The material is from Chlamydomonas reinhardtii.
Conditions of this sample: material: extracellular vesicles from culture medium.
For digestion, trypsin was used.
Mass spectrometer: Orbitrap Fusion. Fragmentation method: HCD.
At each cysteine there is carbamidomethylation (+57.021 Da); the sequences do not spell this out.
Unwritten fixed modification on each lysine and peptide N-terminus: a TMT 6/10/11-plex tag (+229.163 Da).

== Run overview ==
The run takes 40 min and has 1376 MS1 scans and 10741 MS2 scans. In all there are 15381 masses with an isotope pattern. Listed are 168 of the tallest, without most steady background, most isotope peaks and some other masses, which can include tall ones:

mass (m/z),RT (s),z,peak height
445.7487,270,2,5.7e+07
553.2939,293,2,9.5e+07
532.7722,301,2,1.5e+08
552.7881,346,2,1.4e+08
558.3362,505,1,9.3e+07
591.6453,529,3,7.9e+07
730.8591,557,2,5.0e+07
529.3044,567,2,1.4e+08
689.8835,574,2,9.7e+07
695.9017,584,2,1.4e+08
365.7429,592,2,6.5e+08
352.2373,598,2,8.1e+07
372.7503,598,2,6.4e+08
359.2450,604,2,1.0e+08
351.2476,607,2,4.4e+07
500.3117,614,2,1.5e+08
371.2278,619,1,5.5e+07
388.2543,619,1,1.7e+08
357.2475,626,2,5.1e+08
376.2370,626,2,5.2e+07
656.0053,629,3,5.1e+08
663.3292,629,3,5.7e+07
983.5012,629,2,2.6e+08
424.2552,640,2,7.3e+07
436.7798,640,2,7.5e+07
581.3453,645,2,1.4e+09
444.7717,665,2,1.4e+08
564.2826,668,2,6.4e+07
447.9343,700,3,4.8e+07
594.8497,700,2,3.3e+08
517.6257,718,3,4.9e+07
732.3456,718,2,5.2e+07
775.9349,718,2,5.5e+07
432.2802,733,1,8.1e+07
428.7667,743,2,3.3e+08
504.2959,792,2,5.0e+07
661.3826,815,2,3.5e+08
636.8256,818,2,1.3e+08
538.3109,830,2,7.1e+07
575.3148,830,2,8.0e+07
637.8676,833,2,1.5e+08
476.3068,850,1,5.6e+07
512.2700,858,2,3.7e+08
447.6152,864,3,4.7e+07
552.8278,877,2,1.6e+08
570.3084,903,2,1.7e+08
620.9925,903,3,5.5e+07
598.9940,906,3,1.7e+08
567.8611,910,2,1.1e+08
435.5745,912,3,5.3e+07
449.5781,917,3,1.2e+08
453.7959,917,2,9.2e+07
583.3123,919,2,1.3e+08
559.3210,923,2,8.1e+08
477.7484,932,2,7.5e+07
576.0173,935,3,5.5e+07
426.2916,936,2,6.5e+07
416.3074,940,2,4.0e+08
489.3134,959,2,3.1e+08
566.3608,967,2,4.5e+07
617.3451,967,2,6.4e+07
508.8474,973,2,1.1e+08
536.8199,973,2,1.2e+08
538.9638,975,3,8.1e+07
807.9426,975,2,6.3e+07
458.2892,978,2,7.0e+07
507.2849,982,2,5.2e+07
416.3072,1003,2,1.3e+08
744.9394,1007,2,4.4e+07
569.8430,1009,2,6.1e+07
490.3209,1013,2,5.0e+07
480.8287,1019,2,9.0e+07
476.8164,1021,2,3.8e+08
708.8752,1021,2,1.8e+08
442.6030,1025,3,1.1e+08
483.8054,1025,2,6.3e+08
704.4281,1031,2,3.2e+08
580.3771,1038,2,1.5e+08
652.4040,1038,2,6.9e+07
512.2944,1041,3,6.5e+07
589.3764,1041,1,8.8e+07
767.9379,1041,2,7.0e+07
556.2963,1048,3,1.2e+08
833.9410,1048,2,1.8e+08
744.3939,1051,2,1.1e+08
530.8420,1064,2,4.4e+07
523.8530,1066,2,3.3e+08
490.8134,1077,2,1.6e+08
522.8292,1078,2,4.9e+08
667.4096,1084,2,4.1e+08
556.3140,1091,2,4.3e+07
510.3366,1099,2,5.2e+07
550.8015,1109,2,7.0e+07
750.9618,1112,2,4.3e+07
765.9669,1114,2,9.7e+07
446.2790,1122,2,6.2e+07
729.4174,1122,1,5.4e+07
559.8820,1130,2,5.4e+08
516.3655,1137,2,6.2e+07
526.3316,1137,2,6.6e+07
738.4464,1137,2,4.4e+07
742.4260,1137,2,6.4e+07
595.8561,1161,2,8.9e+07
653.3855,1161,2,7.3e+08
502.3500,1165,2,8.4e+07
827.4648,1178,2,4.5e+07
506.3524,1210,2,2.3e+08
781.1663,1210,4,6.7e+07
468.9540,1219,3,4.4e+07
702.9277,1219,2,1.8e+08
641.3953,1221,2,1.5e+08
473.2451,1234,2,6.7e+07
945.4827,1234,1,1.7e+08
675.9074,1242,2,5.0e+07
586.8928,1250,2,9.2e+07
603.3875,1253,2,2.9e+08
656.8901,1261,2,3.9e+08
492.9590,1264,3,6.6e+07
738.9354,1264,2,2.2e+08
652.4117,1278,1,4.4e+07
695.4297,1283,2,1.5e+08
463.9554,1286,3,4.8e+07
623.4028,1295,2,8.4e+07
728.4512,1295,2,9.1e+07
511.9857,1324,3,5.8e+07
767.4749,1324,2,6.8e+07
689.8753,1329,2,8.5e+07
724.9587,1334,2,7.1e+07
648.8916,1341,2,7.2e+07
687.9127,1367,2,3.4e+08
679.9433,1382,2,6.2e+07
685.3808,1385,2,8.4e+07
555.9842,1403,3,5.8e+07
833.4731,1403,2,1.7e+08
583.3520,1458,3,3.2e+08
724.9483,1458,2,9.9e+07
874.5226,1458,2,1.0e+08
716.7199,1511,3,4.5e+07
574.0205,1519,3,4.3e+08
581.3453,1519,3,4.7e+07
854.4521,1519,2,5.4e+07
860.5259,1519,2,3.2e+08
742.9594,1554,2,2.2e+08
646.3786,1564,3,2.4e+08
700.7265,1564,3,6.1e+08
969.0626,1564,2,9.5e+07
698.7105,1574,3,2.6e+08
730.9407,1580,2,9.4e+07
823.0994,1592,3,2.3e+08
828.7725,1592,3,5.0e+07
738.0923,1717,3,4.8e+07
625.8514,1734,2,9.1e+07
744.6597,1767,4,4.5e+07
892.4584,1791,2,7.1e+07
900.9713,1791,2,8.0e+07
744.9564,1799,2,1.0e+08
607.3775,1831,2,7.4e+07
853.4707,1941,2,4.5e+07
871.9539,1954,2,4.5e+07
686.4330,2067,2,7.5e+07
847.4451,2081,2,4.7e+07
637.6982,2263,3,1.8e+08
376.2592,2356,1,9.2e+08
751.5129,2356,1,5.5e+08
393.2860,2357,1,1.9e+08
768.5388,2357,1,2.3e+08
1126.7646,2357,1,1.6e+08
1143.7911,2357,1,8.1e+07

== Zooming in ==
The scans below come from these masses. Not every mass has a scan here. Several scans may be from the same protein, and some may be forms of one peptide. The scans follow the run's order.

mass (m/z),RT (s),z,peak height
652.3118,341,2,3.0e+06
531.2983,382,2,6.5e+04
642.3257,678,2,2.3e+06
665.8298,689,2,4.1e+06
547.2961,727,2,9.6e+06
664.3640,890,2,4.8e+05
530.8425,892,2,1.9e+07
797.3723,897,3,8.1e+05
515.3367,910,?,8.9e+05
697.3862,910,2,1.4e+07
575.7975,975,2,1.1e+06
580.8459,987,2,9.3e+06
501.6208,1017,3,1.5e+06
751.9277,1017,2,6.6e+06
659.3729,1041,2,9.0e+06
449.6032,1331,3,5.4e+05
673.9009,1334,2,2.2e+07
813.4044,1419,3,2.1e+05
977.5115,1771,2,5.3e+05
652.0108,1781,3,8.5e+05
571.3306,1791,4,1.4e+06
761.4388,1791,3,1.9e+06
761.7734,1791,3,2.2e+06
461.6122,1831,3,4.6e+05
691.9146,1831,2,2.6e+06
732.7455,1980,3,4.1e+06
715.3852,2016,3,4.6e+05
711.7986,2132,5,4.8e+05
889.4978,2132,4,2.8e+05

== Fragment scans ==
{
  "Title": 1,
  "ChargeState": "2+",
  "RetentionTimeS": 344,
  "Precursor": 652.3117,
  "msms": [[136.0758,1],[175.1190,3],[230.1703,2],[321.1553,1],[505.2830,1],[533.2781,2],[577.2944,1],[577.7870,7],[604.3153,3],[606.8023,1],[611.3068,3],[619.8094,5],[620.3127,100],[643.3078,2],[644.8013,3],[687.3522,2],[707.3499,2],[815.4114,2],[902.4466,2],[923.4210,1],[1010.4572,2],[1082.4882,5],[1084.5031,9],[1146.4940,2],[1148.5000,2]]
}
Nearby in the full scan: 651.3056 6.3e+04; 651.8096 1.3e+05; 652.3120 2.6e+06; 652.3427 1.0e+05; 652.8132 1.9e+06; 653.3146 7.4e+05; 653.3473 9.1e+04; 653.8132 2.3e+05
Assignment: SSEAM(ox)QSYR, very likely
Protein: Intraflagellar transport protein 172 (IFT172, Q5DM57)
Interpreted peaks: 175.1190 is y1, 533.2781 is b3, 604.3153 is b4, 321.1553 is y2-17, 707.3499 is y6-64, 923.4210 is y8-64, 687.3522 is b5-64, 815.4114 is b6-64, 902.4466 is b7-64, 505.2830 is a3, 620.3127 is parent-64^2+, 643.3078 is parent-18^2+, 136.0758 is immonium Y, 230.1703 is whole tag

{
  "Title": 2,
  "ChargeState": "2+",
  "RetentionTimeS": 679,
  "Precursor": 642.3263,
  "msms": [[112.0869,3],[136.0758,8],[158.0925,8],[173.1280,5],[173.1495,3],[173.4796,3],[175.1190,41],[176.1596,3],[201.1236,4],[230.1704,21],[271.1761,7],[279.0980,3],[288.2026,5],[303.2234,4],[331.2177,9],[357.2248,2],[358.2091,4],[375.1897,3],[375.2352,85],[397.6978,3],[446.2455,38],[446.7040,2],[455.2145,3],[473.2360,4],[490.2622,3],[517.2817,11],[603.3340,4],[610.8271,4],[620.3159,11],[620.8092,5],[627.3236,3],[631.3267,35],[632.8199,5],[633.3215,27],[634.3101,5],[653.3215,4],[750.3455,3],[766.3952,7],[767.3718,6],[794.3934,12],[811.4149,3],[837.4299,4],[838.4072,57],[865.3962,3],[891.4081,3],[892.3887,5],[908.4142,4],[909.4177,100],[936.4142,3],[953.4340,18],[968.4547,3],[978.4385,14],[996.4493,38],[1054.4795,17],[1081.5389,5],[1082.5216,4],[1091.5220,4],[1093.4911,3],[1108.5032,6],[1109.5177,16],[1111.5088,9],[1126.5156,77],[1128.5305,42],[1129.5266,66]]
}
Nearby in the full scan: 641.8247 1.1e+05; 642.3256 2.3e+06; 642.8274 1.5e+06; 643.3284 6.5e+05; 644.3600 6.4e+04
Assignment: TDANYDSLR, near certain
Protein: Uncharacterized protein (CHLRE_03g197300v5, A0A2K3DYT9)
Interpreted peaks: 175.1190 is y1, 288.2026 is y2, 375.2352 is y3, 490.2622 is y4, 653.3215 is y5, 767.3718 is y6, 838.4072 is y7, 953.4340 is y8, 331.2177 is b1, 446.2455 is b2, 517.2817 is b3, 631.3267 is b4, 794.3934 is b5, 909.4177 is b6, 996.4493 is b7, 158.0925 is y1-17, 271.1761 is y2-17, 357.2248 is y3-18, 358.2091 is y3-17, 473.2360 is y4-17, 750.3455 is y6-17, 936.4142 is y8-17, 891.4081 is b6-18, 892.3887 is b6-17, 978.4385 is b7-18, 1091.5220 is b8-18, 303.2234 is a1, 603.3340 is a4, 766.3952 is a5, 968.4547 is a7, 633.3215 is parent-18^2+, 173.1280 is int SL-28, 201.1236 is int SL, 279.0980 is int YD, 112.0869 is immonium R-17, 136.0758 is immonium Y, 230.1704 is whole tag

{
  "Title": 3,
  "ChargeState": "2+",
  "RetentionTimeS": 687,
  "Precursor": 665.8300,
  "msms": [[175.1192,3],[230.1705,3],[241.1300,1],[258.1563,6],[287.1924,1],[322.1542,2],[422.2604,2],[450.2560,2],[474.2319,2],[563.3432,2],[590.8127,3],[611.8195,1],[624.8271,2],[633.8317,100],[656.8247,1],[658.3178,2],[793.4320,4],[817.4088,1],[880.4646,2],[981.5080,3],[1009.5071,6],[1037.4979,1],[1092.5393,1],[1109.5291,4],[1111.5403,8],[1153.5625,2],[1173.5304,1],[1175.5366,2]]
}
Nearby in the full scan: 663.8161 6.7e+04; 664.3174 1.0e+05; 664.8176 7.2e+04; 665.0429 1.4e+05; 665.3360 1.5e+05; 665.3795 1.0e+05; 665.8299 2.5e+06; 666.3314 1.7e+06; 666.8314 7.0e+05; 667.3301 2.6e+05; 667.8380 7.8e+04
Assignment: GYLTESEM(ox)R, near certain
Protein: Intraflagellar transport protein 172 (IFT172, Q5DM57)
Interpreted peaks: 175.1192 is y1, 322.1542 is y2, 287.1924 is b1, 450.2560 is b2, 563.3432 is b3, 793.4320 is b5, 880.4646 is b6, 1009.5071 is b7, 258.1563 is y2-64, 474.2319 is y4-64, 817.4088 is y7-64, 1092.5393 is b8-64, 422.2604 is a2, 981.5080 is a7, 633.8317 is parent-64^2+, 656.8247 is parent-18^2+, 230.1705 is whole tag

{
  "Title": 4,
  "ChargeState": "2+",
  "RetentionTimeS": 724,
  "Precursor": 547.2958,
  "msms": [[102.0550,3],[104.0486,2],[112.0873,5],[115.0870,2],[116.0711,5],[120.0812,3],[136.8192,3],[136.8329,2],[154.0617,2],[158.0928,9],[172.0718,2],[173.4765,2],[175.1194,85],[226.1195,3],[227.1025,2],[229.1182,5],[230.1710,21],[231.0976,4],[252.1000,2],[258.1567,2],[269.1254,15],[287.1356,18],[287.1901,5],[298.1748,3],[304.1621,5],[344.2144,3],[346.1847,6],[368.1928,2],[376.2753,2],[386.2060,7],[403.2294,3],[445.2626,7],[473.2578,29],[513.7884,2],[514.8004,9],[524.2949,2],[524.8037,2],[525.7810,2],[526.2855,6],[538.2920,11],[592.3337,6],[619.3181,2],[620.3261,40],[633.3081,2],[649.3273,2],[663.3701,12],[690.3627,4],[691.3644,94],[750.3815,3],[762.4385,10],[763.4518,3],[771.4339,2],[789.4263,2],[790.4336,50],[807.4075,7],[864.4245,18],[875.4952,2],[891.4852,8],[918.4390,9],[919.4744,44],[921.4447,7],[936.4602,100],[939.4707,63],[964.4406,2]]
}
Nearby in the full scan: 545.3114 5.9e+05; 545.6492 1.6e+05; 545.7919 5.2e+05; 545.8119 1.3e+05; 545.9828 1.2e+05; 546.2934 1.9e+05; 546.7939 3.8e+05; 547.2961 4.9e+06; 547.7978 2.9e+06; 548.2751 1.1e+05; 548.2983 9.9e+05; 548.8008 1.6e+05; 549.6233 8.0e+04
Assignment: GGEFAVER, near certain
Protein: ATP synthase gamma chain, chloroplastic (ATPC, P12113)
Interpreted peaks: 175.1194 is y1, 304.1621 is y2, 403.2294 is y3, 750.3815 is y6, 807.4075 is y7, 287.1901 is b1, 344.2144 is b2, 473.2578 is b3, 620.3261 is b4, 691.3644 is b5, 790.4336 is b6, 919.4744 is b7, 158.0928 is y1-17, 287.1356 is y2-17, 386.2060 is y3-17, 445.2626 is a3, 592.3337 is a4, 663.3701 is a5, 762.4385 is a6, 891.4852 is a7, 538.2920 is parent-18^2+, 229.1182 is int VE, 102.0550 is immonium E, 112.0873 is immonium R-17, 120.0812 is immonium F, 230.1710 is whole tag

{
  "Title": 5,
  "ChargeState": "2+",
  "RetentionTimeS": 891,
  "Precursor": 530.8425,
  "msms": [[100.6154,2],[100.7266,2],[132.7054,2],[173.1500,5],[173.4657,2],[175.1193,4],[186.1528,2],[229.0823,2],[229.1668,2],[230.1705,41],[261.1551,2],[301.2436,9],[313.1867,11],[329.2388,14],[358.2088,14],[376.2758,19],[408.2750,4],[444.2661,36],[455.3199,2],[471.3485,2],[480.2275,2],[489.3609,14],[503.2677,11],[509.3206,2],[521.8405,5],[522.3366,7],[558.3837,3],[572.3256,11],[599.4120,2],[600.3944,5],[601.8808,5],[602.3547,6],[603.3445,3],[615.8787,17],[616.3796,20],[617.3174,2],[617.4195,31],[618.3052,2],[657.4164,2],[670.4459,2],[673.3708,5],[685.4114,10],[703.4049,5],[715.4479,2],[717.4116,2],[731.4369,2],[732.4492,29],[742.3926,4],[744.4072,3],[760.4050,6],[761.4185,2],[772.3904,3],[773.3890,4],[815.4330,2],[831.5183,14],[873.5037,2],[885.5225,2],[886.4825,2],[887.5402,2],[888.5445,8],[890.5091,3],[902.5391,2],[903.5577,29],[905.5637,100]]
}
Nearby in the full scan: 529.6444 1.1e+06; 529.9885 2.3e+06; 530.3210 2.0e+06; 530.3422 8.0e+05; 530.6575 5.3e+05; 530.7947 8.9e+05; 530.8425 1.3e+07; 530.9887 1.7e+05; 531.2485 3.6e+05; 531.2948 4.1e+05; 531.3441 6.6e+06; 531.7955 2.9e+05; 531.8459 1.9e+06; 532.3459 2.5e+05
Assignment: no reliable match

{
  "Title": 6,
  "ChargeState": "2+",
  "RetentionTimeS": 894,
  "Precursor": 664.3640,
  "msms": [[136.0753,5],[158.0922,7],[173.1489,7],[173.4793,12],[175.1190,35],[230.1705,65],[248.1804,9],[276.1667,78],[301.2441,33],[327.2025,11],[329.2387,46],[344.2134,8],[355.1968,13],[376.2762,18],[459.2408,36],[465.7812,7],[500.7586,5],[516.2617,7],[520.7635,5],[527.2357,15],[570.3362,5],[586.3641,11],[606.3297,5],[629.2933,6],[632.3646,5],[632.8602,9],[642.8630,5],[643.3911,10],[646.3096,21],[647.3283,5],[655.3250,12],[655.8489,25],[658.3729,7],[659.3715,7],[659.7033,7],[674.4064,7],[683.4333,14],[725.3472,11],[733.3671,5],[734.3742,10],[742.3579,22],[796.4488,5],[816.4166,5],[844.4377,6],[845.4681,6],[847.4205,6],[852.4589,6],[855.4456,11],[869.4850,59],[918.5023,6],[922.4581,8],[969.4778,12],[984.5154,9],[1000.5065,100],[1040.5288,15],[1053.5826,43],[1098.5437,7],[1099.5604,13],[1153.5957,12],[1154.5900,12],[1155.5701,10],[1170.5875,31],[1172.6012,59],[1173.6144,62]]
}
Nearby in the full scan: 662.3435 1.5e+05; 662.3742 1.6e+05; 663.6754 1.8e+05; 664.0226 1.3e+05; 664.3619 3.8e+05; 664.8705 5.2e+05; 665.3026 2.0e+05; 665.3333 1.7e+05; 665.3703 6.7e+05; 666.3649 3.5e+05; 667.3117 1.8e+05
Assignment: NN(deam)GPELNAIR, near certain
Protein: Intraflagellar transport protein 172 (IFT172, Q5DM57)
Interpreted peaks: 175.1190 is y1, 586.3641 is y5, 869.4850 is y8, 984.5154 is y9, 344.2134 is b1, 459.2408 is b2, 516.2617 is b3, 742.3579 is b5, 855.4456 is b6, 969.4778 is b7, 1040.5288 is b8, 1153.5957 is b9, 158.0922 is y1-17, 852.4589 is y8-17, 655.8489 is parent-17^2+, 230.1705 is whole tag, 1154.5900 is b9 M+1

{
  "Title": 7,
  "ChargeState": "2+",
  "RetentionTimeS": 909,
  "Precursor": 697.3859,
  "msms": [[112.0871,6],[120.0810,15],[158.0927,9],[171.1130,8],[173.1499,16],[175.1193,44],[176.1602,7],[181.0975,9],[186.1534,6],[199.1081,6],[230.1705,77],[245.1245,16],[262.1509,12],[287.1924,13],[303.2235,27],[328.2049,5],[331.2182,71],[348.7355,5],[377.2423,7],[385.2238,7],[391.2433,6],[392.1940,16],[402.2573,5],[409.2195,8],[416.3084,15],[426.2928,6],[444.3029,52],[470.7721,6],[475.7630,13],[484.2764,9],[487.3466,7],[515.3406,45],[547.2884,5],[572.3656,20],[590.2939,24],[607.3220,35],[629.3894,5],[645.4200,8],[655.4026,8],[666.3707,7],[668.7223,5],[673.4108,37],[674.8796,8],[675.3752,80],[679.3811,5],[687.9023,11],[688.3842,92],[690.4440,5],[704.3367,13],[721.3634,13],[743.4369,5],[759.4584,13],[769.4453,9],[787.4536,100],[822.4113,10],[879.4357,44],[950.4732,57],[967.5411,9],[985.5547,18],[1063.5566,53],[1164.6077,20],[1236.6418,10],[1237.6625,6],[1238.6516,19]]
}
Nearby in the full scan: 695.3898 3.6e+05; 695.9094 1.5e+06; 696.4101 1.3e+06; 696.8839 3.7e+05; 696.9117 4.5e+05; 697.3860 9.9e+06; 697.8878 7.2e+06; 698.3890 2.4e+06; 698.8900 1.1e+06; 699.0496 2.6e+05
Assignment: TLAGTNPTFSR, near certain
Protein: Intraflagellar transport protein 172 (IFT172, Q5DM57)
Interpreted peaks: 175.1193 is y1, 262.1509 is y2, 409.2195 is y3, 607.3220 is y5, 721.3634 is y6, 822.4113 is y7, 879.4357 is y8, 950.4732 is y9, 1063.5566 is y10, 331.2182 is b1, 444.3029 is b2, 515.3406 is b3, 572.3656 is b4, 673.4108 is b5, 787.4536 is b6, 985.5547 is b8, 158.0927 is y1-17, 245.1245 is y2-17, 392.1940 is y3-17, 590.2939 is y5-17, 704.3367 is y6-17, 426.2928 is b2-18, 655.4026 is b5-18, 769.4453 is b6-18, 967.5411 is b8-18, 303.2235 is a1, 416.3084 is a2, 487.3466 is a3, 645.4200 is a5, 759.4584 is a6, 688.3842 is parent-18^2+, 171.1130 is int PT-28, 181.0975 is int PT-18, 199.1081 is int PT, 112.0871 is immonium R-17, 120.0810 is immonium F, 230.1705 is whole tag

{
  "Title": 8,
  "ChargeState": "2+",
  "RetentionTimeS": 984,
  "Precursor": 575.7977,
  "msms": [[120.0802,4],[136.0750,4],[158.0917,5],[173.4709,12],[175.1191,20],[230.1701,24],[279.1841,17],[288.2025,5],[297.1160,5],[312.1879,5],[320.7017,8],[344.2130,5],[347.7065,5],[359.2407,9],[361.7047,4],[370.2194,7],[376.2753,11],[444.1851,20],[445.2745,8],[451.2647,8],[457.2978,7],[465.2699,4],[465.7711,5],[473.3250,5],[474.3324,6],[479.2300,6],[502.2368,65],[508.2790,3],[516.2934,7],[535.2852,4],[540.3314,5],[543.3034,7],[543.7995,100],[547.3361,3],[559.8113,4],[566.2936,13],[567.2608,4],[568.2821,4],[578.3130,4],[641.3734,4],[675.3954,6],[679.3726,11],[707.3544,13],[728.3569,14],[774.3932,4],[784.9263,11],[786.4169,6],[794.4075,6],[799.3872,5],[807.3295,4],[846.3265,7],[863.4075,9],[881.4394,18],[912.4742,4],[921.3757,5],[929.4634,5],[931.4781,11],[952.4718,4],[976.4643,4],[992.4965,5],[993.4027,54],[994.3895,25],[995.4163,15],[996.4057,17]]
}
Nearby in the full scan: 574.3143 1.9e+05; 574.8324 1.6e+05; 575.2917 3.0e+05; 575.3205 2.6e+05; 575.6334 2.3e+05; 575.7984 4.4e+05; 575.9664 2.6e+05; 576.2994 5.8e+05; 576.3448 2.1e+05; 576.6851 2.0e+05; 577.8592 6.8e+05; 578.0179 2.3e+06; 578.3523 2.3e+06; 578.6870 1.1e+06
Assignment: M(ox)WNDALR, very likely
Protein: Intraflagellar transport protein 172 (IFT172, Q5DM57)
Interpreted peaks: 175.1191 is y1, 288.2025 is y2, 359.2407 is y3, 774.3932 is y6, 863.4075 is b5, 976.4643 is b6, 158.0917 is y1-17, 728.3569 is b4-64, 912.4742 is b6-64, 535.2852 is a2, 543.7995 is parent-64^2+, 230.1701 is whole tag

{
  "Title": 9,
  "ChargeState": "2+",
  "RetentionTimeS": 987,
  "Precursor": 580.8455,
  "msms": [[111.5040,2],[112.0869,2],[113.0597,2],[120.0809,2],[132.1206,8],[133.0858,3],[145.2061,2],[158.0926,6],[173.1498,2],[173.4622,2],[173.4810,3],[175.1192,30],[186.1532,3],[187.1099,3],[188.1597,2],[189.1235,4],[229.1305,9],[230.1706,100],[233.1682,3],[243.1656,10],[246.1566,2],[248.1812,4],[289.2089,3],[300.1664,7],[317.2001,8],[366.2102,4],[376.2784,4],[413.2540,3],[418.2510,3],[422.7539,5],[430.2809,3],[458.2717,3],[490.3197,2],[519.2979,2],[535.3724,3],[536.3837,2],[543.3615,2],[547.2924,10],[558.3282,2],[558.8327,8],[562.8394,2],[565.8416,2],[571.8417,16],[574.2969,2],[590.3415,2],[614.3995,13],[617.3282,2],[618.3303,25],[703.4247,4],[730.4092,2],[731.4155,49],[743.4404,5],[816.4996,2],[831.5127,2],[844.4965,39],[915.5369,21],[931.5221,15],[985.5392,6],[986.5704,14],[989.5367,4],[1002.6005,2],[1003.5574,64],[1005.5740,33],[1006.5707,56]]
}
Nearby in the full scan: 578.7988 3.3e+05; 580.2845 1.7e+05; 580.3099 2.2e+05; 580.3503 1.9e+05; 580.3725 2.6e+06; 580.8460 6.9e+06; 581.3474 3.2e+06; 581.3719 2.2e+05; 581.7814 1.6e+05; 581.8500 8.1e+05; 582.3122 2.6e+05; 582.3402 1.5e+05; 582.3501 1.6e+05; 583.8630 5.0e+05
Assignment: STEALLAAR, near certain
Protein: SAM domain-containing protein (CHLRE_10g419950v5, A0A2K3D937)
Interpreted peaks: 175.1192 is y1, 246.1566 is y2, 430.2809 is y4, 543.3615 is y5, 614.3995 is y6, 743.4404 is y7, 317.2001 is b1, 418.2510 is b2, 547.2924 is b3, 618.3303 is b4, 731.4155 is b5, 844.4965 is b6, 915.5369 is b7, 986.5704 is b8, 158.0926 is y1-17, 229.1305 is y2-17, 300.1664 is y3-17, 413.2540 is y4-17, 289.2089 is a1, 519.2979 is a3, 703.4247 is a5, 816.4996 is a6, 571.8417 is parent-18^2+, 112.0869 is immonium R-17, 230.1706 is whole tag

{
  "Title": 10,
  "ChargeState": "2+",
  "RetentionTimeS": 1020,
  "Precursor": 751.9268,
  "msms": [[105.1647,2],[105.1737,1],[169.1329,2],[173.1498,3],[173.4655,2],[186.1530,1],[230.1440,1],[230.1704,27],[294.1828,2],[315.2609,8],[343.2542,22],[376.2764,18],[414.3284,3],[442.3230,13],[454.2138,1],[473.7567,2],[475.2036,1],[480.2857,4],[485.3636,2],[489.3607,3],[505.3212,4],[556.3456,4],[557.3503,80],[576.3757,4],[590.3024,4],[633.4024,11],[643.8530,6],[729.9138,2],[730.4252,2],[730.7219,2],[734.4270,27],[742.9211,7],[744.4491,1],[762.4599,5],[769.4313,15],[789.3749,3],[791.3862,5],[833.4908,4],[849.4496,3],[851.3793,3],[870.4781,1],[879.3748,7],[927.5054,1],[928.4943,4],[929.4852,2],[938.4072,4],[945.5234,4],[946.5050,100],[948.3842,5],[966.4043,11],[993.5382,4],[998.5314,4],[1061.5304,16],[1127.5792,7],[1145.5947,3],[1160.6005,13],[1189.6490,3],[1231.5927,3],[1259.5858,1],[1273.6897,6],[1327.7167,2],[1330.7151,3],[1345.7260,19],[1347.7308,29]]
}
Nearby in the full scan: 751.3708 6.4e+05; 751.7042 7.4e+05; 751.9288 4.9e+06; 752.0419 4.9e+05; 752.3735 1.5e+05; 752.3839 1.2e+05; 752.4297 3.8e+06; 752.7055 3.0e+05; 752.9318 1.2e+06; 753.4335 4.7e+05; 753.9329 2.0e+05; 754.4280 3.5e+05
Assignment: LVDPDTGAEK, near certain
Protein: Intraflagellar transport protein 172 (IFT172, Q5DM57)
Interpreted peaks: 376.2764 is y1, 505.3212 is y2, 734.4270 is y5, 849.4496 is y6, 946.5050 is y7, 473.7567 is y7^2+, 1061.5304 is y8, 1160.6005 is y9, 343.2542 is b1, 442.3230 is b2, 557.3503 is b3, 769.4313 is b5, 870.4781 is b6, 927.5054 is b7, 998.5314 is b8, 1127.5792 is b9, 928.4943 is y7-18, 929.4852 is y7-17, 315.2609 is a1, 414.3284 is a2, 742.9211 is parent-18^2+, 230.1704 is whole tag

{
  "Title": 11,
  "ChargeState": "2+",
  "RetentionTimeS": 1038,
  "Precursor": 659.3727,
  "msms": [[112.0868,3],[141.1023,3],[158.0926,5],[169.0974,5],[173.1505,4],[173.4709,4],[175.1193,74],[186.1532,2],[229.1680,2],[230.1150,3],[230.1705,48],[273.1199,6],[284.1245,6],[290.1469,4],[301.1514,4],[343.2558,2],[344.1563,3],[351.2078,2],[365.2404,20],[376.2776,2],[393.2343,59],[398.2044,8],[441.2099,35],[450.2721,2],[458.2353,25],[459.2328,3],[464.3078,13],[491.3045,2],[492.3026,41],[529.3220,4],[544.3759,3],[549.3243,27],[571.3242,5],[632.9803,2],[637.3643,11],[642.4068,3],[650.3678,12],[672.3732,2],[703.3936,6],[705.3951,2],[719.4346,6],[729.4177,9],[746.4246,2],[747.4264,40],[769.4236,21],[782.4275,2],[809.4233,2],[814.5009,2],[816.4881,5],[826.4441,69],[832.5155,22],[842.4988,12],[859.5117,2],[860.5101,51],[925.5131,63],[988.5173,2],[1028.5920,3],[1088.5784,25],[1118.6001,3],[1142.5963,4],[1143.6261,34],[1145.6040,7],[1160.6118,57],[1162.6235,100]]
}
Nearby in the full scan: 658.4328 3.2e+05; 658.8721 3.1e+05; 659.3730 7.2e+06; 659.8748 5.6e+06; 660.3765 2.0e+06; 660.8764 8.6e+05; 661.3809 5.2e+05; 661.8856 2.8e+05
Assignment: YVGPTIPADR, near certain
Protein: Intraflagellar transport protein 172 (IFT172, Q5DM57)
Interpreted peaks: 175.1193 is y1, 290.1469 is y2, 458.2353 is y4, 571.3242 is y5, 672.3732 is y6, 769.4236 is y7, 826.4441 is y8, 925.5131 is y9, 393.2343 is b1, 492.3026 is b2, 549.3243 is b3, 747.4264 is b5, 860.5101 is b6, 1028.5920 is b8, 1143.6261 is b9, 158.0926 is y1-17, 273.1199 is y2-17, 344.1563 is y3-17, 441.2099 is y4-17, 809.4233 is y8-17, 729.4177 is b5-18, 842.4988 is b6-18, 365.2404 is a1, 464.3078 is a2, 719.4346 is a5, 832.5155 is a6, 650.3678 is parent-18^2+, 141.1023 is int PA-28, 169.0974 is int PA, 284.1245 is int PAD, 112.0868 is immonium R-17, 230.1705 is whole tag

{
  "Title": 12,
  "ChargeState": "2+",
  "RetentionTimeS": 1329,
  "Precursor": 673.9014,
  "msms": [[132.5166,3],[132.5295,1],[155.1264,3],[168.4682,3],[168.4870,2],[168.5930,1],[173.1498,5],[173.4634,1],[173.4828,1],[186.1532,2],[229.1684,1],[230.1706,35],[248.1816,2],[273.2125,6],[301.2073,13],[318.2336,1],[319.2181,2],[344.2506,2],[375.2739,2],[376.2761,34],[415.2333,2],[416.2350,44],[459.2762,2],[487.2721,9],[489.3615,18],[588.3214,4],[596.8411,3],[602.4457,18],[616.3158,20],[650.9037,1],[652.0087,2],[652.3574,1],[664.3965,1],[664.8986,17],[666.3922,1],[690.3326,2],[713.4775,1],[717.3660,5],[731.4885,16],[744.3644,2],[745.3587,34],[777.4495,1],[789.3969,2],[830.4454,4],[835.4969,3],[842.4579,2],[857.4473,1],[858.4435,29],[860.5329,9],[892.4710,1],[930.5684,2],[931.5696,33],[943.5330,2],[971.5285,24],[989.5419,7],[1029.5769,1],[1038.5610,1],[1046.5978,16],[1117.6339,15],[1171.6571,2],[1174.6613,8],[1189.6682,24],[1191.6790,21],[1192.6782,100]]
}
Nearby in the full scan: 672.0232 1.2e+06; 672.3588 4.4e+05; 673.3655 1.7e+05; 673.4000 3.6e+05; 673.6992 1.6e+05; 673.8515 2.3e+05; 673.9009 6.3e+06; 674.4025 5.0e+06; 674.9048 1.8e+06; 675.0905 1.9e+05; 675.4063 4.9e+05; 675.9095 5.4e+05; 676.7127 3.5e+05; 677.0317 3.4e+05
Assignment: ADAEELLK, near certain
Protein: Oxygen-evolving enhancer protein 1, chloroplastic (PSBO, P12853)
Interpreted peaks: 376.2761 is y1, 489.3615 is y2, 602.4457 is y3, 731.4885 is y4, 860.5329 is y5, 931.5696 is y6, 1046.5978 is y7, 301.2073 is b1, 416.2350 is b2, 487.2721 is b3, 616.3158 is b4, 745.3587 is b5, 858.4435 is b6, 971.5285 is b7, 713.4775 is y4-18, 1029.5769 is y7-17, 273.2125 is a1, 459.2762 is a3, 588.3214 is a4, 717.3660 is a5, 830.4454 is a6, 943.5330 is a7, 664.8986 is parent-18^2+, 230.1706 is whole tag

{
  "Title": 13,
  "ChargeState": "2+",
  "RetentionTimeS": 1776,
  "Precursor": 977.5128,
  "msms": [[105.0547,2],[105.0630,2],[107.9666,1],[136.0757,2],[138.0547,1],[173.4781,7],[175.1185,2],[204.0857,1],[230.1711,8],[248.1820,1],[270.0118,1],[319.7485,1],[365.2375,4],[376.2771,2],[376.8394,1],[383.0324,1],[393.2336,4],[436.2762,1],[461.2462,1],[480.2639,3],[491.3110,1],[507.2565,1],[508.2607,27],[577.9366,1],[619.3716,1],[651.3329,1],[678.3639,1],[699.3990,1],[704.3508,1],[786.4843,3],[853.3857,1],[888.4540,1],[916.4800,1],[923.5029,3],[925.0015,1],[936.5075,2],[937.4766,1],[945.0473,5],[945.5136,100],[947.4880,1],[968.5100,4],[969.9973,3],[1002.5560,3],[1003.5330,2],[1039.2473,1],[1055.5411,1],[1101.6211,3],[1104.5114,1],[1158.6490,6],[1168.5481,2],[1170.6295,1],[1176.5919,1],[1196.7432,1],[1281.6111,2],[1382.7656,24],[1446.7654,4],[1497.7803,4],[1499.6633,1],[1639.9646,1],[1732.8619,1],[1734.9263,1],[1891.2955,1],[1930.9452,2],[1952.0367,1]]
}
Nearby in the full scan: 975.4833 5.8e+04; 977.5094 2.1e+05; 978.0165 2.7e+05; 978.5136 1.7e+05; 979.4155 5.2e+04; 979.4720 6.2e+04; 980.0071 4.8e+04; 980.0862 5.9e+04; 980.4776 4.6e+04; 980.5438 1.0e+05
Assignment: YDPTM(ox)VSEILVSQAR, near certain
Protein: Intraflagellar transport protein 172 (IFT172, Q5DM57)
Interpreted peaks: 175.1185 is y1, 461.2462 is y4, 786.4843 is y7, 1002.5560 is y9, 1101.6211 is y10, 1446.7654 is y13, 393.2336 is b1, 508.2607 is b2, 853.3857 is b5, 1168.5481 is b8, 1281.6111 is b9, 1382.7656 is y13-64, 1497.7803 is y14-64, 365.2375 is a1, 480.2639 is a2, 945.5136 is parent-64^2+, 968.5100 is parent-18^2+, 136.0757 is immonium Y, 230.1711 is whole tag

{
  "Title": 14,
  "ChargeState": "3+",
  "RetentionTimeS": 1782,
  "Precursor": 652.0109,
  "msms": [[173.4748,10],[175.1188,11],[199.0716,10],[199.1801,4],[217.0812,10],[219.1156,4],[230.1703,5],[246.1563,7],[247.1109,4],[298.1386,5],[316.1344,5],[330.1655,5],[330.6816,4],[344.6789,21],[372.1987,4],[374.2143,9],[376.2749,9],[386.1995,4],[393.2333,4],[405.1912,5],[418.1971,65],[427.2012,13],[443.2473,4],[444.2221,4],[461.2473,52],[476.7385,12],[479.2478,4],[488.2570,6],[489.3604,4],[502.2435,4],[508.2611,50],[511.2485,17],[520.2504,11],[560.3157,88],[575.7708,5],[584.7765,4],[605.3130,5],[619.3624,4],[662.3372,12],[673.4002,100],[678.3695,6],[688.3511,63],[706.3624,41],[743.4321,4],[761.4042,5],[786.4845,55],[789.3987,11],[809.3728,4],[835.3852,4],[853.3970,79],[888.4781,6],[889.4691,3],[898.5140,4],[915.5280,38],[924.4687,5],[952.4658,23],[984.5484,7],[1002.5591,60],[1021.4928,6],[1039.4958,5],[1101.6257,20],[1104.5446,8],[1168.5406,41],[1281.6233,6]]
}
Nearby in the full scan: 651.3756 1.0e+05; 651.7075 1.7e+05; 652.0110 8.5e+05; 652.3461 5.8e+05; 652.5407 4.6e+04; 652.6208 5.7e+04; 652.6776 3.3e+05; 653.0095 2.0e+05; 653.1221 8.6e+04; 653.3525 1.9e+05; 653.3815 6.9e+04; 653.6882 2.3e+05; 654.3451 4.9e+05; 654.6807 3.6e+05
The same neutral mass as scan 13, in a different charge state and at about the same time. The peaks in common include scan 13's b5, b8, b9, y1, y4, y7, y9 and y10.
Assignment: YDPTM(ox)VSEILVSQAR, near certain
Protein: Intraflagellar transport protein 172 (IFT172, Q5DM57)
Interpreted peaks: 175.1188 is y1, 246.1563 is y2, 374.2143 is y3, 461.2473 is y4, 560.3157 is y5, 673.4002 is y6, 786.4845 is y7, 915.5280 is y8, 1002.5591 is y9, 1101.6257 is y10, 393.2333 is b1, 508.2611 is b2, 605.3130 is b3, 706.3624 is b4, 853.3970 is b5, 952.4658 is b6, 1039.4958 is b7, 1168.5406 is b8, 1281.6233 is b9, 444.2221 is y4-17, 984.5484 is y9-18, 688.3511 is b4-18, 789.3987 is b5-64, 835.3852 is b5-18, 1021.4928 is b7-18, 1104.5446 is b8-64, 678.3695 is a4, 924.4687 is a6, 199.0716 is int SE-18, 217.0812 is int SE, 219.1156 is int M(ox)V-28, 247.1109 is int M(ox)V, 330.1655 is int SEI, 443.2473 is int SEIL, 230.1703 is whole tag

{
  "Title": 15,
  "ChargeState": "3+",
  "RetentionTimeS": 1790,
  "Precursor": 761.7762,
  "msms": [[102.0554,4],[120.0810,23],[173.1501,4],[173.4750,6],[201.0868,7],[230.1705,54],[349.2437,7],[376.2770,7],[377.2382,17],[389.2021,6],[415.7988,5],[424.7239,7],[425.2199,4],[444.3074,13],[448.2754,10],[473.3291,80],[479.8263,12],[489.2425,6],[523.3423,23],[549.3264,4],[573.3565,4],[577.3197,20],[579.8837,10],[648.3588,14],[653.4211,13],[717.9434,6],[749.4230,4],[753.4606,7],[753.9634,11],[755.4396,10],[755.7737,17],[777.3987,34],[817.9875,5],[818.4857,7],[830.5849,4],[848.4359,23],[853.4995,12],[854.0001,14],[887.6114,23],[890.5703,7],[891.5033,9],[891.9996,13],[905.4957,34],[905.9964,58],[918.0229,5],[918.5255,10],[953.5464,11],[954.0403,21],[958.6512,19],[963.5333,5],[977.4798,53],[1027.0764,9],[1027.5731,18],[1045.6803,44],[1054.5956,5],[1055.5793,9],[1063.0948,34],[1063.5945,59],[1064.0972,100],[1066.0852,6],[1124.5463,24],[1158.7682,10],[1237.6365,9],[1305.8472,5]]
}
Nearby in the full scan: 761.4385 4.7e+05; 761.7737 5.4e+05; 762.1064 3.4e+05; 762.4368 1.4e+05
Assignment: FAEAEAEFISAGKPK via the M+1 peak, near certain
Protein: Intraflagellar transport protein 172 (IFT172, Q5DM57)
Interpreted peaks: 376.2770 is y1, 473.3291 is y2, 830.5849 is y3, 415.7988 is y3^2+, 887.6114 is y4, 444.3074 is y4^2+, 958.6512 is y5, 479.8263 is y5^2+, 1045.6803 is y6, 523.3423 is y6^2+, 1158.7682 is y7, 579.8837 is y7^2+, 1305.8472 is y8, 653.4211 is y8^2+, 717.9434 is y9^2+, 753.4606 is y10^2+, 817.9875 is y11^2+, 853.4995 is y12^2+, 918.0229 is y13^2+, 953.5464 is y14^2+, 377.2382 is b1, 448.2754 is b2, 577.3197 is b3, 648.3588 is b4, 777.3987 is b5, 848.4359 is b6, 977.4798 is b7, 1124.5463 is b8, 1237.6365 is b9, 905.4957 is b13^2+, 349.2437 is a1, 549.3264 is a3, 755.4396 is parent-18^3+, 755.7737 is parent-17^3+, 201.0868 is int AE, 573.3565 is int SAGK, 102.0554 is immonium E, 120.0810 is immonium F, 230.1705 is whole tag, 753.9634 is y10^2+ M+1, 818.4857 is y11^2+ M+1, 854.0001 is y12^2+ M+1, 905.9964 is b13^2+ M+1, 918.5255 is y13^2+ M+1, 954.0403 is y14^2+ M+1

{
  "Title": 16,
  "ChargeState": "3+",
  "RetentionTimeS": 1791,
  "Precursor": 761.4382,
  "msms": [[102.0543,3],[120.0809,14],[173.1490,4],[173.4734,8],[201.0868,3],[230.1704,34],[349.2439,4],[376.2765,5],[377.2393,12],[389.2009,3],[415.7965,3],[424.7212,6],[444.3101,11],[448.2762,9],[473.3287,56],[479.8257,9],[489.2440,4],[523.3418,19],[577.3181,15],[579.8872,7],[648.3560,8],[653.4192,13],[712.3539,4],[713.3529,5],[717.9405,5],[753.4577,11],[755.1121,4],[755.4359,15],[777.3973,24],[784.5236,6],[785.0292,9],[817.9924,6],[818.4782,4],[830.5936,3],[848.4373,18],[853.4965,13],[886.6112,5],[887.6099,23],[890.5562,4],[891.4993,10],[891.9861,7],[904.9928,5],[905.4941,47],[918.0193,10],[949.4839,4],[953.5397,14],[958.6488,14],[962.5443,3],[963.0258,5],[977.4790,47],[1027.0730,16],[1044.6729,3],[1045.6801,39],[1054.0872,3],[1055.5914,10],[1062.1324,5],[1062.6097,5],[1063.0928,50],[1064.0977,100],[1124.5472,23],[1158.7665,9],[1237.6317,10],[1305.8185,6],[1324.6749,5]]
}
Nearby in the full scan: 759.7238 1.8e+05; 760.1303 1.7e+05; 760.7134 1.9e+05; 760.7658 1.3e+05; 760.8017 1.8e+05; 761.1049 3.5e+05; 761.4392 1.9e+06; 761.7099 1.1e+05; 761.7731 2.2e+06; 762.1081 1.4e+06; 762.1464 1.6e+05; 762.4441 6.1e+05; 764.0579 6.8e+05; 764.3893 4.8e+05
Assignment: FAEAEAEFISAGKPK, near certain
Protein: Intraflagellar transport protein 172 (IFT172, Q5DM57)
Interpreted peaks: 376.2765 is y1, 473.3287 is y2, 830.5936 is y3, 415.7965 is y3^2+, 887.6099 is y4, 444.3101 is y4^2+, 958.6488 is y5, 479.8257 is y5^2+, 1045.6801 is y6, 523.3418 is y6^2+, 1158.7665 is y7, 579.8872 is y7^2+, 1305.8185 is y8, 653.4192 is y8^2+, 717.9405 is y9^2+, 753.4577 is y10^2+, 853.4965 is y12^2+, 918.0193 is y13^2+, 953.5397 is y14^2+, 377.2393 is b1, 448.2762 is b2, 577.3181 is b3, 648.3560 is b4, 777.3973 is b5, 848.4373 is b6, 977.4790 is b7, 1124.5472 is b8, 1237.6317 is b9, 1324.6749 is b10, 905.4941 is b13^2+, 349.2439 is a1, 949.4839 is a7, 755.4359 is parent-18^3+, 201.0868 is int AE, 102.0543 is immonium E, 120.0809 is immonium F, 230.1704 is whole tag

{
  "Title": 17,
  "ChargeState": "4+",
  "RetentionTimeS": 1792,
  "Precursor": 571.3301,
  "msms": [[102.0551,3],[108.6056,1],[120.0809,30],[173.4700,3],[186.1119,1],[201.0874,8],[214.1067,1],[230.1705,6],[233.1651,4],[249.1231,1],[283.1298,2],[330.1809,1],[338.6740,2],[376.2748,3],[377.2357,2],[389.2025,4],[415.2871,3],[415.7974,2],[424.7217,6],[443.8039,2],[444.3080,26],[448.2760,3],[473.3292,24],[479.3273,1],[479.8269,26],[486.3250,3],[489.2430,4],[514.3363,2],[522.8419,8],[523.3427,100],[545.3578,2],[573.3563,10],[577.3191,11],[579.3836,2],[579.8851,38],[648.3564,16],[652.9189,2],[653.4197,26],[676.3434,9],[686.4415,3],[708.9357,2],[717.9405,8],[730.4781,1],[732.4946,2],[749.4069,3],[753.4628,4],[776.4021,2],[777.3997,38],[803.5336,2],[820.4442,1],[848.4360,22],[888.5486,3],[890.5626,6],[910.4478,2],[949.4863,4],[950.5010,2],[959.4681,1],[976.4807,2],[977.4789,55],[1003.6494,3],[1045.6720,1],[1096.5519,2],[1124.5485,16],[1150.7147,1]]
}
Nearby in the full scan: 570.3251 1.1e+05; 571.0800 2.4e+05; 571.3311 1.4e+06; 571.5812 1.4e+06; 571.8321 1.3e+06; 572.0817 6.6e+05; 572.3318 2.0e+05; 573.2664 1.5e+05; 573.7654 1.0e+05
The same neutral mass as scan 16, in a different charge state and at about the same time. Shared peaks include scan 16's y4^2+, y5^2+, y6, y6^2+, y7^2+, y8^2+, y9^2+ and y10^2+.
Assignment: FAEAEAEFISAGKPK, near certain
Protein: Intraflagellar transport protein 172 (IFT172, Q5DM57)
Interpreted peaks: 376.2748 is y1, 473.3292 is y2, 415.7974 is y3^2+, 444.3080 is y4^2+, 479.8269 is y5^2+, 1045.6720 is y6, 523.3427 is y6^2+, 579.8851 is y7^2+, 653.4197 is y8^2+, 717.9405 is y9^2+, 753.4628 is y10^2+, 377.2357 is b1, 448.2760 is b2, 577.3191 is b3, 648.3564 is b4, 777.3997 is b5, 848.4360 is b6, 977.4789 is b7, 1124.5485 is b8, 514.3363 is y6-18^2+, 708.9357 is y9-18^2+, 959.4681 is b7-18, 749.4069 is a5, 820.4442 is a6, 949.4863 is a7, 1096.5519 is a8, 201.0874 is int AE, 415.2871 is int GK, 486.3250 is int AGK, 573.3563 is int SAGK, 102.0551 is immonium E, 120.0809 is immonium F, 230.1705 is whole tag

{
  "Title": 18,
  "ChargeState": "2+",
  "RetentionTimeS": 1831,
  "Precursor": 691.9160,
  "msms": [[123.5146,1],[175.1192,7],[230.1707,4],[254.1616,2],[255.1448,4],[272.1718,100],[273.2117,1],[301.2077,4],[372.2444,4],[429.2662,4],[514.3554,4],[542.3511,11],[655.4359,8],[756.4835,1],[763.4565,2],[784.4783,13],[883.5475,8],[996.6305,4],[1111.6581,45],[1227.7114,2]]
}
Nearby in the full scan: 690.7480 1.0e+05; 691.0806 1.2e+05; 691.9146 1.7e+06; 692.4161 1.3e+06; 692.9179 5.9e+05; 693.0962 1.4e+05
Assignment: AAGIIEVLDPR, near certain
Protein: Intraflagellar transport protein 172 (IFT172, Q5DM57)
Interpreted peaks: 175.1192 is y1, 272.1718 is y2, 301.2077 is b1, 372.2444 is b2, 429.2662 is b3, 542.3511 is b4, 655.4359 is b5, 784.4783 is b6, 883.5475 is b7, 996.6305 is b8, 1111.6581 is b9, 254.1616 is y2-18, 255.1448 is y2-17, 273.2117 is a1, 514.3554 is a4, 756.4835 is a6, 230.1707 is whole tag

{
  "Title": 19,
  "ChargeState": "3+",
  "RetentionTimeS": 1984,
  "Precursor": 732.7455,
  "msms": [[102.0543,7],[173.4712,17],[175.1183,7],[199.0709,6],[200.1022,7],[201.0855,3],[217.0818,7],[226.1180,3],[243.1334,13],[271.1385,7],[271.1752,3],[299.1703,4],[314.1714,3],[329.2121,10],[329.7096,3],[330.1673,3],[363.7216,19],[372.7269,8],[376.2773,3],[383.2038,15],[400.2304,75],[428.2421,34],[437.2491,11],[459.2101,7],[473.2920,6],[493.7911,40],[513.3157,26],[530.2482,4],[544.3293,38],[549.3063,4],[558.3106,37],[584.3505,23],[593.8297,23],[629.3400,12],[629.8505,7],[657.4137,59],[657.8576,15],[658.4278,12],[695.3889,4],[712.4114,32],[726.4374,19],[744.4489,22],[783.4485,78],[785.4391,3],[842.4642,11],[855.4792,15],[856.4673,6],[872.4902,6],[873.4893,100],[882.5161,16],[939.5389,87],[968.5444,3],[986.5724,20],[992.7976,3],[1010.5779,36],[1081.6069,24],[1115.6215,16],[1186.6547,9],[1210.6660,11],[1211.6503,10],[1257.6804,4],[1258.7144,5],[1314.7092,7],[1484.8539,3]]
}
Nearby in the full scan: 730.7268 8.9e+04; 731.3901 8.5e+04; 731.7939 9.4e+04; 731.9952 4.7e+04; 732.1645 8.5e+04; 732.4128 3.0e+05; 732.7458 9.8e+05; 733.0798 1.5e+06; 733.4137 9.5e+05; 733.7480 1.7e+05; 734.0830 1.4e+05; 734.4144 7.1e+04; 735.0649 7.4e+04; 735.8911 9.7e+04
Assignment: ATAAISELEAAGVAQALPGAR, near certain
Protein: SAM domain-containing protein (CHLRE_10g419950v5, A0A2K3D937)
Interpreted peaks: 175.1183 is y1, 400.2304 is y4, 513.3157 is y5, 584.3505 is y6, 712.4114 is y7, 783.4485 is y8, 882.5161 is y9, 939.5389 is y10, 1010.5779 is y11, 1081.6069 is y12, 1210.6660 is y13, 473.2920 is b3, 544.3293 is b4, 657.4137 is b5, 744.4489 is b6, 873.4893 is b7, 986.5724 is b8, 1115.6215 is b9, 1186.6547 is b10, 1257.6804 is b11, 1314.7092 is b12, 383.2038 is y4-17, 695.3889 is y7-17, 726.4374 is b6-18, 855.4792 is b7-18, 199.0709 is int SE-18, 200.1022 is int AQ, 201.0855 is int EA, 217.0818 is int SE, 226.1180 is int PGA, 243.1334 is int EL, 271.1385 is int AQA, 299.1703 is int VAQ, 314.1714 is int LEA, 330.1673 is int ISE, 459.2101 is int SELE, 102.0543 is immonium E

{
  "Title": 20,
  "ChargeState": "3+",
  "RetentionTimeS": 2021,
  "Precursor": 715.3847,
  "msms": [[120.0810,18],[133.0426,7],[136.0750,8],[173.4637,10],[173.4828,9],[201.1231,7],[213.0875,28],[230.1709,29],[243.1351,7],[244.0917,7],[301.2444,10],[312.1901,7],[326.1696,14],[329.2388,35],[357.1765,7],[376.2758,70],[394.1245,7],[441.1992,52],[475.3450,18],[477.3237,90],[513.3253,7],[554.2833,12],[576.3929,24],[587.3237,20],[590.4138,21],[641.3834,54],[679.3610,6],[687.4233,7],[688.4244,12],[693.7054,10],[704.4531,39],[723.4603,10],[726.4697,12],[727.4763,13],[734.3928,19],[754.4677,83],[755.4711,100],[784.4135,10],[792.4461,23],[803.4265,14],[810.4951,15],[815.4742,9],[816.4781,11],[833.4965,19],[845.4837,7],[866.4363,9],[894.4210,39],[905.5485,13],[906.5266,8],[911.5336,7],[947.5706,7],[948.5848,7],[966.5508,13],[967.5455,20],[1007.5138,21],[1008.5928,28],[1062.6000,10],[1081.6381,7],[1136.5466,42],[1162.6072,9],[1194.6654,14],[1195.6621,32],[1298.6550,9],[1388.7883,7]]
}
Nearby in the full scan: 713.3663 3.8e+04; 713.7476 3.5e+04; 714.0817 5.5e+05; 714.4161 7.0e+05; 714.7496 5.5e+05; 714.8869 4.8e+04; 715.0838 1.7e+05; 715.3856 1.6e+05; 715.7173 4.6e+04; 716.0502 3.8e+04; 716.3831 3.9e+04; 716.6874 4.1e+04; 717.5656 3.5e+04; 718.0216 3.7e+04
Assignment: LEN(deam)FCIEPTSFTVK, very likely
Protein: Oxygen-evolving enhancer protein 1, chloroplastic (PSBO, P12853)
Interpreted peaks: 376.2758 is y1, 475.3450 is y2, 576.3929 is y3, 723.4603 is y4, 810.4951 is y5, 911.5336 is y6, 1008.5928 is y7, 587.3237 is b3, 734.3928 is b4, 894.4210 is b5, 1007.5138 is b6, 1136.5466 is b7, 120.0810 is immonium F, 133.0426 is immonium C(cam), 230.1709 is whole tag

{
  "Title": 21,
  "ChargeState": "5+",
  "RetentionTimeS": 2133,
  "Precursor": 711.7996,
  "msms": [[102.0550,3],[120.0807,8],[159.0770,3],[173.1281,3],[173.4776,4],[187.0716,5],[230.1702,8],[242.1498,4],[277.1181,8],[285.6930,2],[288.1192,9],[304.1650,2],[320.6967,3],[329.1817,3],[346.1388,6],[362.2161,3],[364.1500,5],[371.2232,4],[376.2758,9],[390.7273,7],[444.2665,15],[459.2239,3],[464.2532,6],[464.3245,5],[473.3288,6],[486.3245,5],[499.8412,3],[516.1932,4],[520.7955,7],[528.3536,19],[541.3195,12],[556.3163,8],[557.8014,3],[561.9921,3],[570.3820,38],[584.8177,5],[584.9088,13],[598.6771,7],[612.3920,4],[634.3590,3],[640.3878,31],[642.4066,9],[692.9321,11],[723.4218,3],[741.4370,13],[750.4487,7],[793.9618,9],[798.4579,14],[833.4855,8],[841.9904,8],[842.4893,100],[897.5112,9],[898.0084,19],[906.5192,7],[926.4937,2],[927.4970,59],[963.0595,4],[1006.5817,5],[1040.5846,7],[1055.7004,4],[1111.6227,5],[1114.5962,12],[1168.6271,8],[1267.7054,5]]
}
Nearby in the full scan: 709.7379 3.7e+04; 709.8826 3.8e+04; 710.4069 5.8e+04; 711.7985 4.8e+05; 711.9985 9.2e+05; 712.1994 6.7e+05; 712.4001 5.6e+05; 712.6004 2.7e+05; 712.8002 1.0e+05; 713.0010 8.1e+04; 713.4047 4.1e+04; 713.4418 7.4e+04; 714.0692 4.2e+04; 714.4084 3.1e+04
Assignment: VDPVTGEIAGVFESIQPSDTDLGAKPPK, near certain
Protein: Oxygen-evolving enhancer protein 1, chloroplastic (PSBO, P12853)
Interpreted peaks: 376.2758 is y1, 473.3288 is y2, 570.3820 is y3, 285.6930 is y3^2+, 464.3245 is y4^2+, 499.8412 is y5^2+, 1055.7004 is y6, 528.3536 is y6^2+, 642.4066 is y8^2+, 692.9321 is y9^2+, 750.4487 is y10^2+, 793.9618 is y11^2+, 842.4893 is y12^2+, 561.9921 is y12^3+, 906.5192 is y13^2+, 963.0595 is y14^2+, 1006.5817 is y15^2+, 444.2665 is b2, 541.3195 is b3, 640.3878 is b4, 741.4370 is b5, 798.4579 is b6, 927.4970 is b7, 1040.5846 is b8, 1111.6227 is b9, 1267.7054 is b11, 833.4855 is y12-18^2+, 897.5112 is y13-18^2+, 898.0084 is y13-17^2+, 723.4218 is b5-18, 612.3920 is a4, 159.0770 is int TG, 187.0716 is int GE, 242.1498 is int IQ, 277.1181 is int FE, 288.1192 is int TGE, 304.1650 is int GVF, 329.1817 is int SIQ, 346.1388 is int FES-18, 364.1500 is int FES, 486.3245 is int GAK, 516.1932 is int PSDTD, 102.0550 is immonium E, 120.0807 is immonium F, 230.1702 is whole tag

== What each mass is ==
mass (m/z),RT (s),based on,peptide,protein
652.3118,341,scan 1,SSEAM(ox)QSYR,IFT172
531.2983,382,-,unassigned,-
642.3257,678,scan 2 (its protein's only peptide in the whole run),TDANYDSLR,Uncharacterized protein (A0A2K3DYT9) (rests on one peptide)
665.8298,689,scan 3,GYLTESEM(ox)R,IFT172
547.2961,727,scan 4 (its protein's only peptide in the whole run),GGEFAVER,ATPC (rests on one peptide)
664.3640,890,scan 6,NN(deam)GPELNAIR,IFT172
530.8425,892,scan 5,unassigned,-
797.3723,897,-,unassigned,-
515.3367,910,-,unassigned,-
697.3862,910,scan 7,TLAGTNPTFSR,IFT172
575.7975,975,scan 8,M(ox)WNDALR,IFT172
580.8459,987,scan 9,STEALLAAR,SAM domain-containing protein (A0A2K3D937)
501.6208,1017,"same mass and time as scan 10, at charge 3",LVDPDTGAEK,IFT172
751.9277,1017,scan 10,LVDPDTGAEK,IFT172
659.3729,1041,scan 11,YVGPTIPADR,IFT172
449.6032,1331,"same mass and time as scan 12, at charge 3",ADAEELLK,PSBO
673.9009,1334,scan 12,ADAEELLK,PSBO
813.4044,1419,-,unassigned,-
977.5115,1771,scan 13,YDPTM(ox)VSEILVSQAR,IFT172
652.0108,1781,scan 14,YDPTM(ox)VSEILVSQAR,IFT172
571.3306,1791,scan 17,FAEAEAEFISAGKPK,IFT172
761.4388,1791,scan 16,FAEAEAEFISAGKPK,IFT172
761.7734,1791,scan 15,FAEAEAEFISAGKPK via the M+1 peak,IFT172
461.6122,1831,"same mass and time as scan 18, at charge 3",AAGIIEVLDPR,IFT172
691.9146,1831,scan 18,AAGIIEVLDPR,IFT172
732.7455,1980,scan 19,ATAAISELEAAGVAQALPGAR,SAM domain-containing protein (A0A2K3D937)
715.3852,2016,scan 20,LEN(deam)FCIEPTSFTVK,PSBO
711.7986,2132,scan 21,VDPVTGEIAGVFESIQPSDTDLGAKPPK,PSBO
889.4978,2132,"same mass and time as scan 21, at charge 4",VDPVTGEIAGVFESIQPSDTDLGAKPPK,PSBO

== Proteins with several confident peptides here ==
- Scans 1, 3, 6, 7, 8, 10, 11, 13, 14, 15, 16, 17 and 18: 10 peptides of Intraflagellar transport protein 172 (IFT172, Q5DM57). These scans cover residues 94-103, 829-837, 903-913, 967-975, 1164-1178, 1200-1214, 1247-1253, 1389-1399, 1578-1587 and 1722-1731 of its 1755 residues.
- Scans 9 and 19: 2 peptides of SAM domain-containing protein (CHLRE_10g419950v5, A0A2K3D937). These scans cover residues 195-215 and 519-527 of its 576 residues.
- Scans 12, 20 and 21: 3 peptides of Oxygen-evolving enhancer protein 1, chloroplastic (PSBO, P12853). These scans cover residues 94-107, 224-231 and 251-278 of its 291 residues.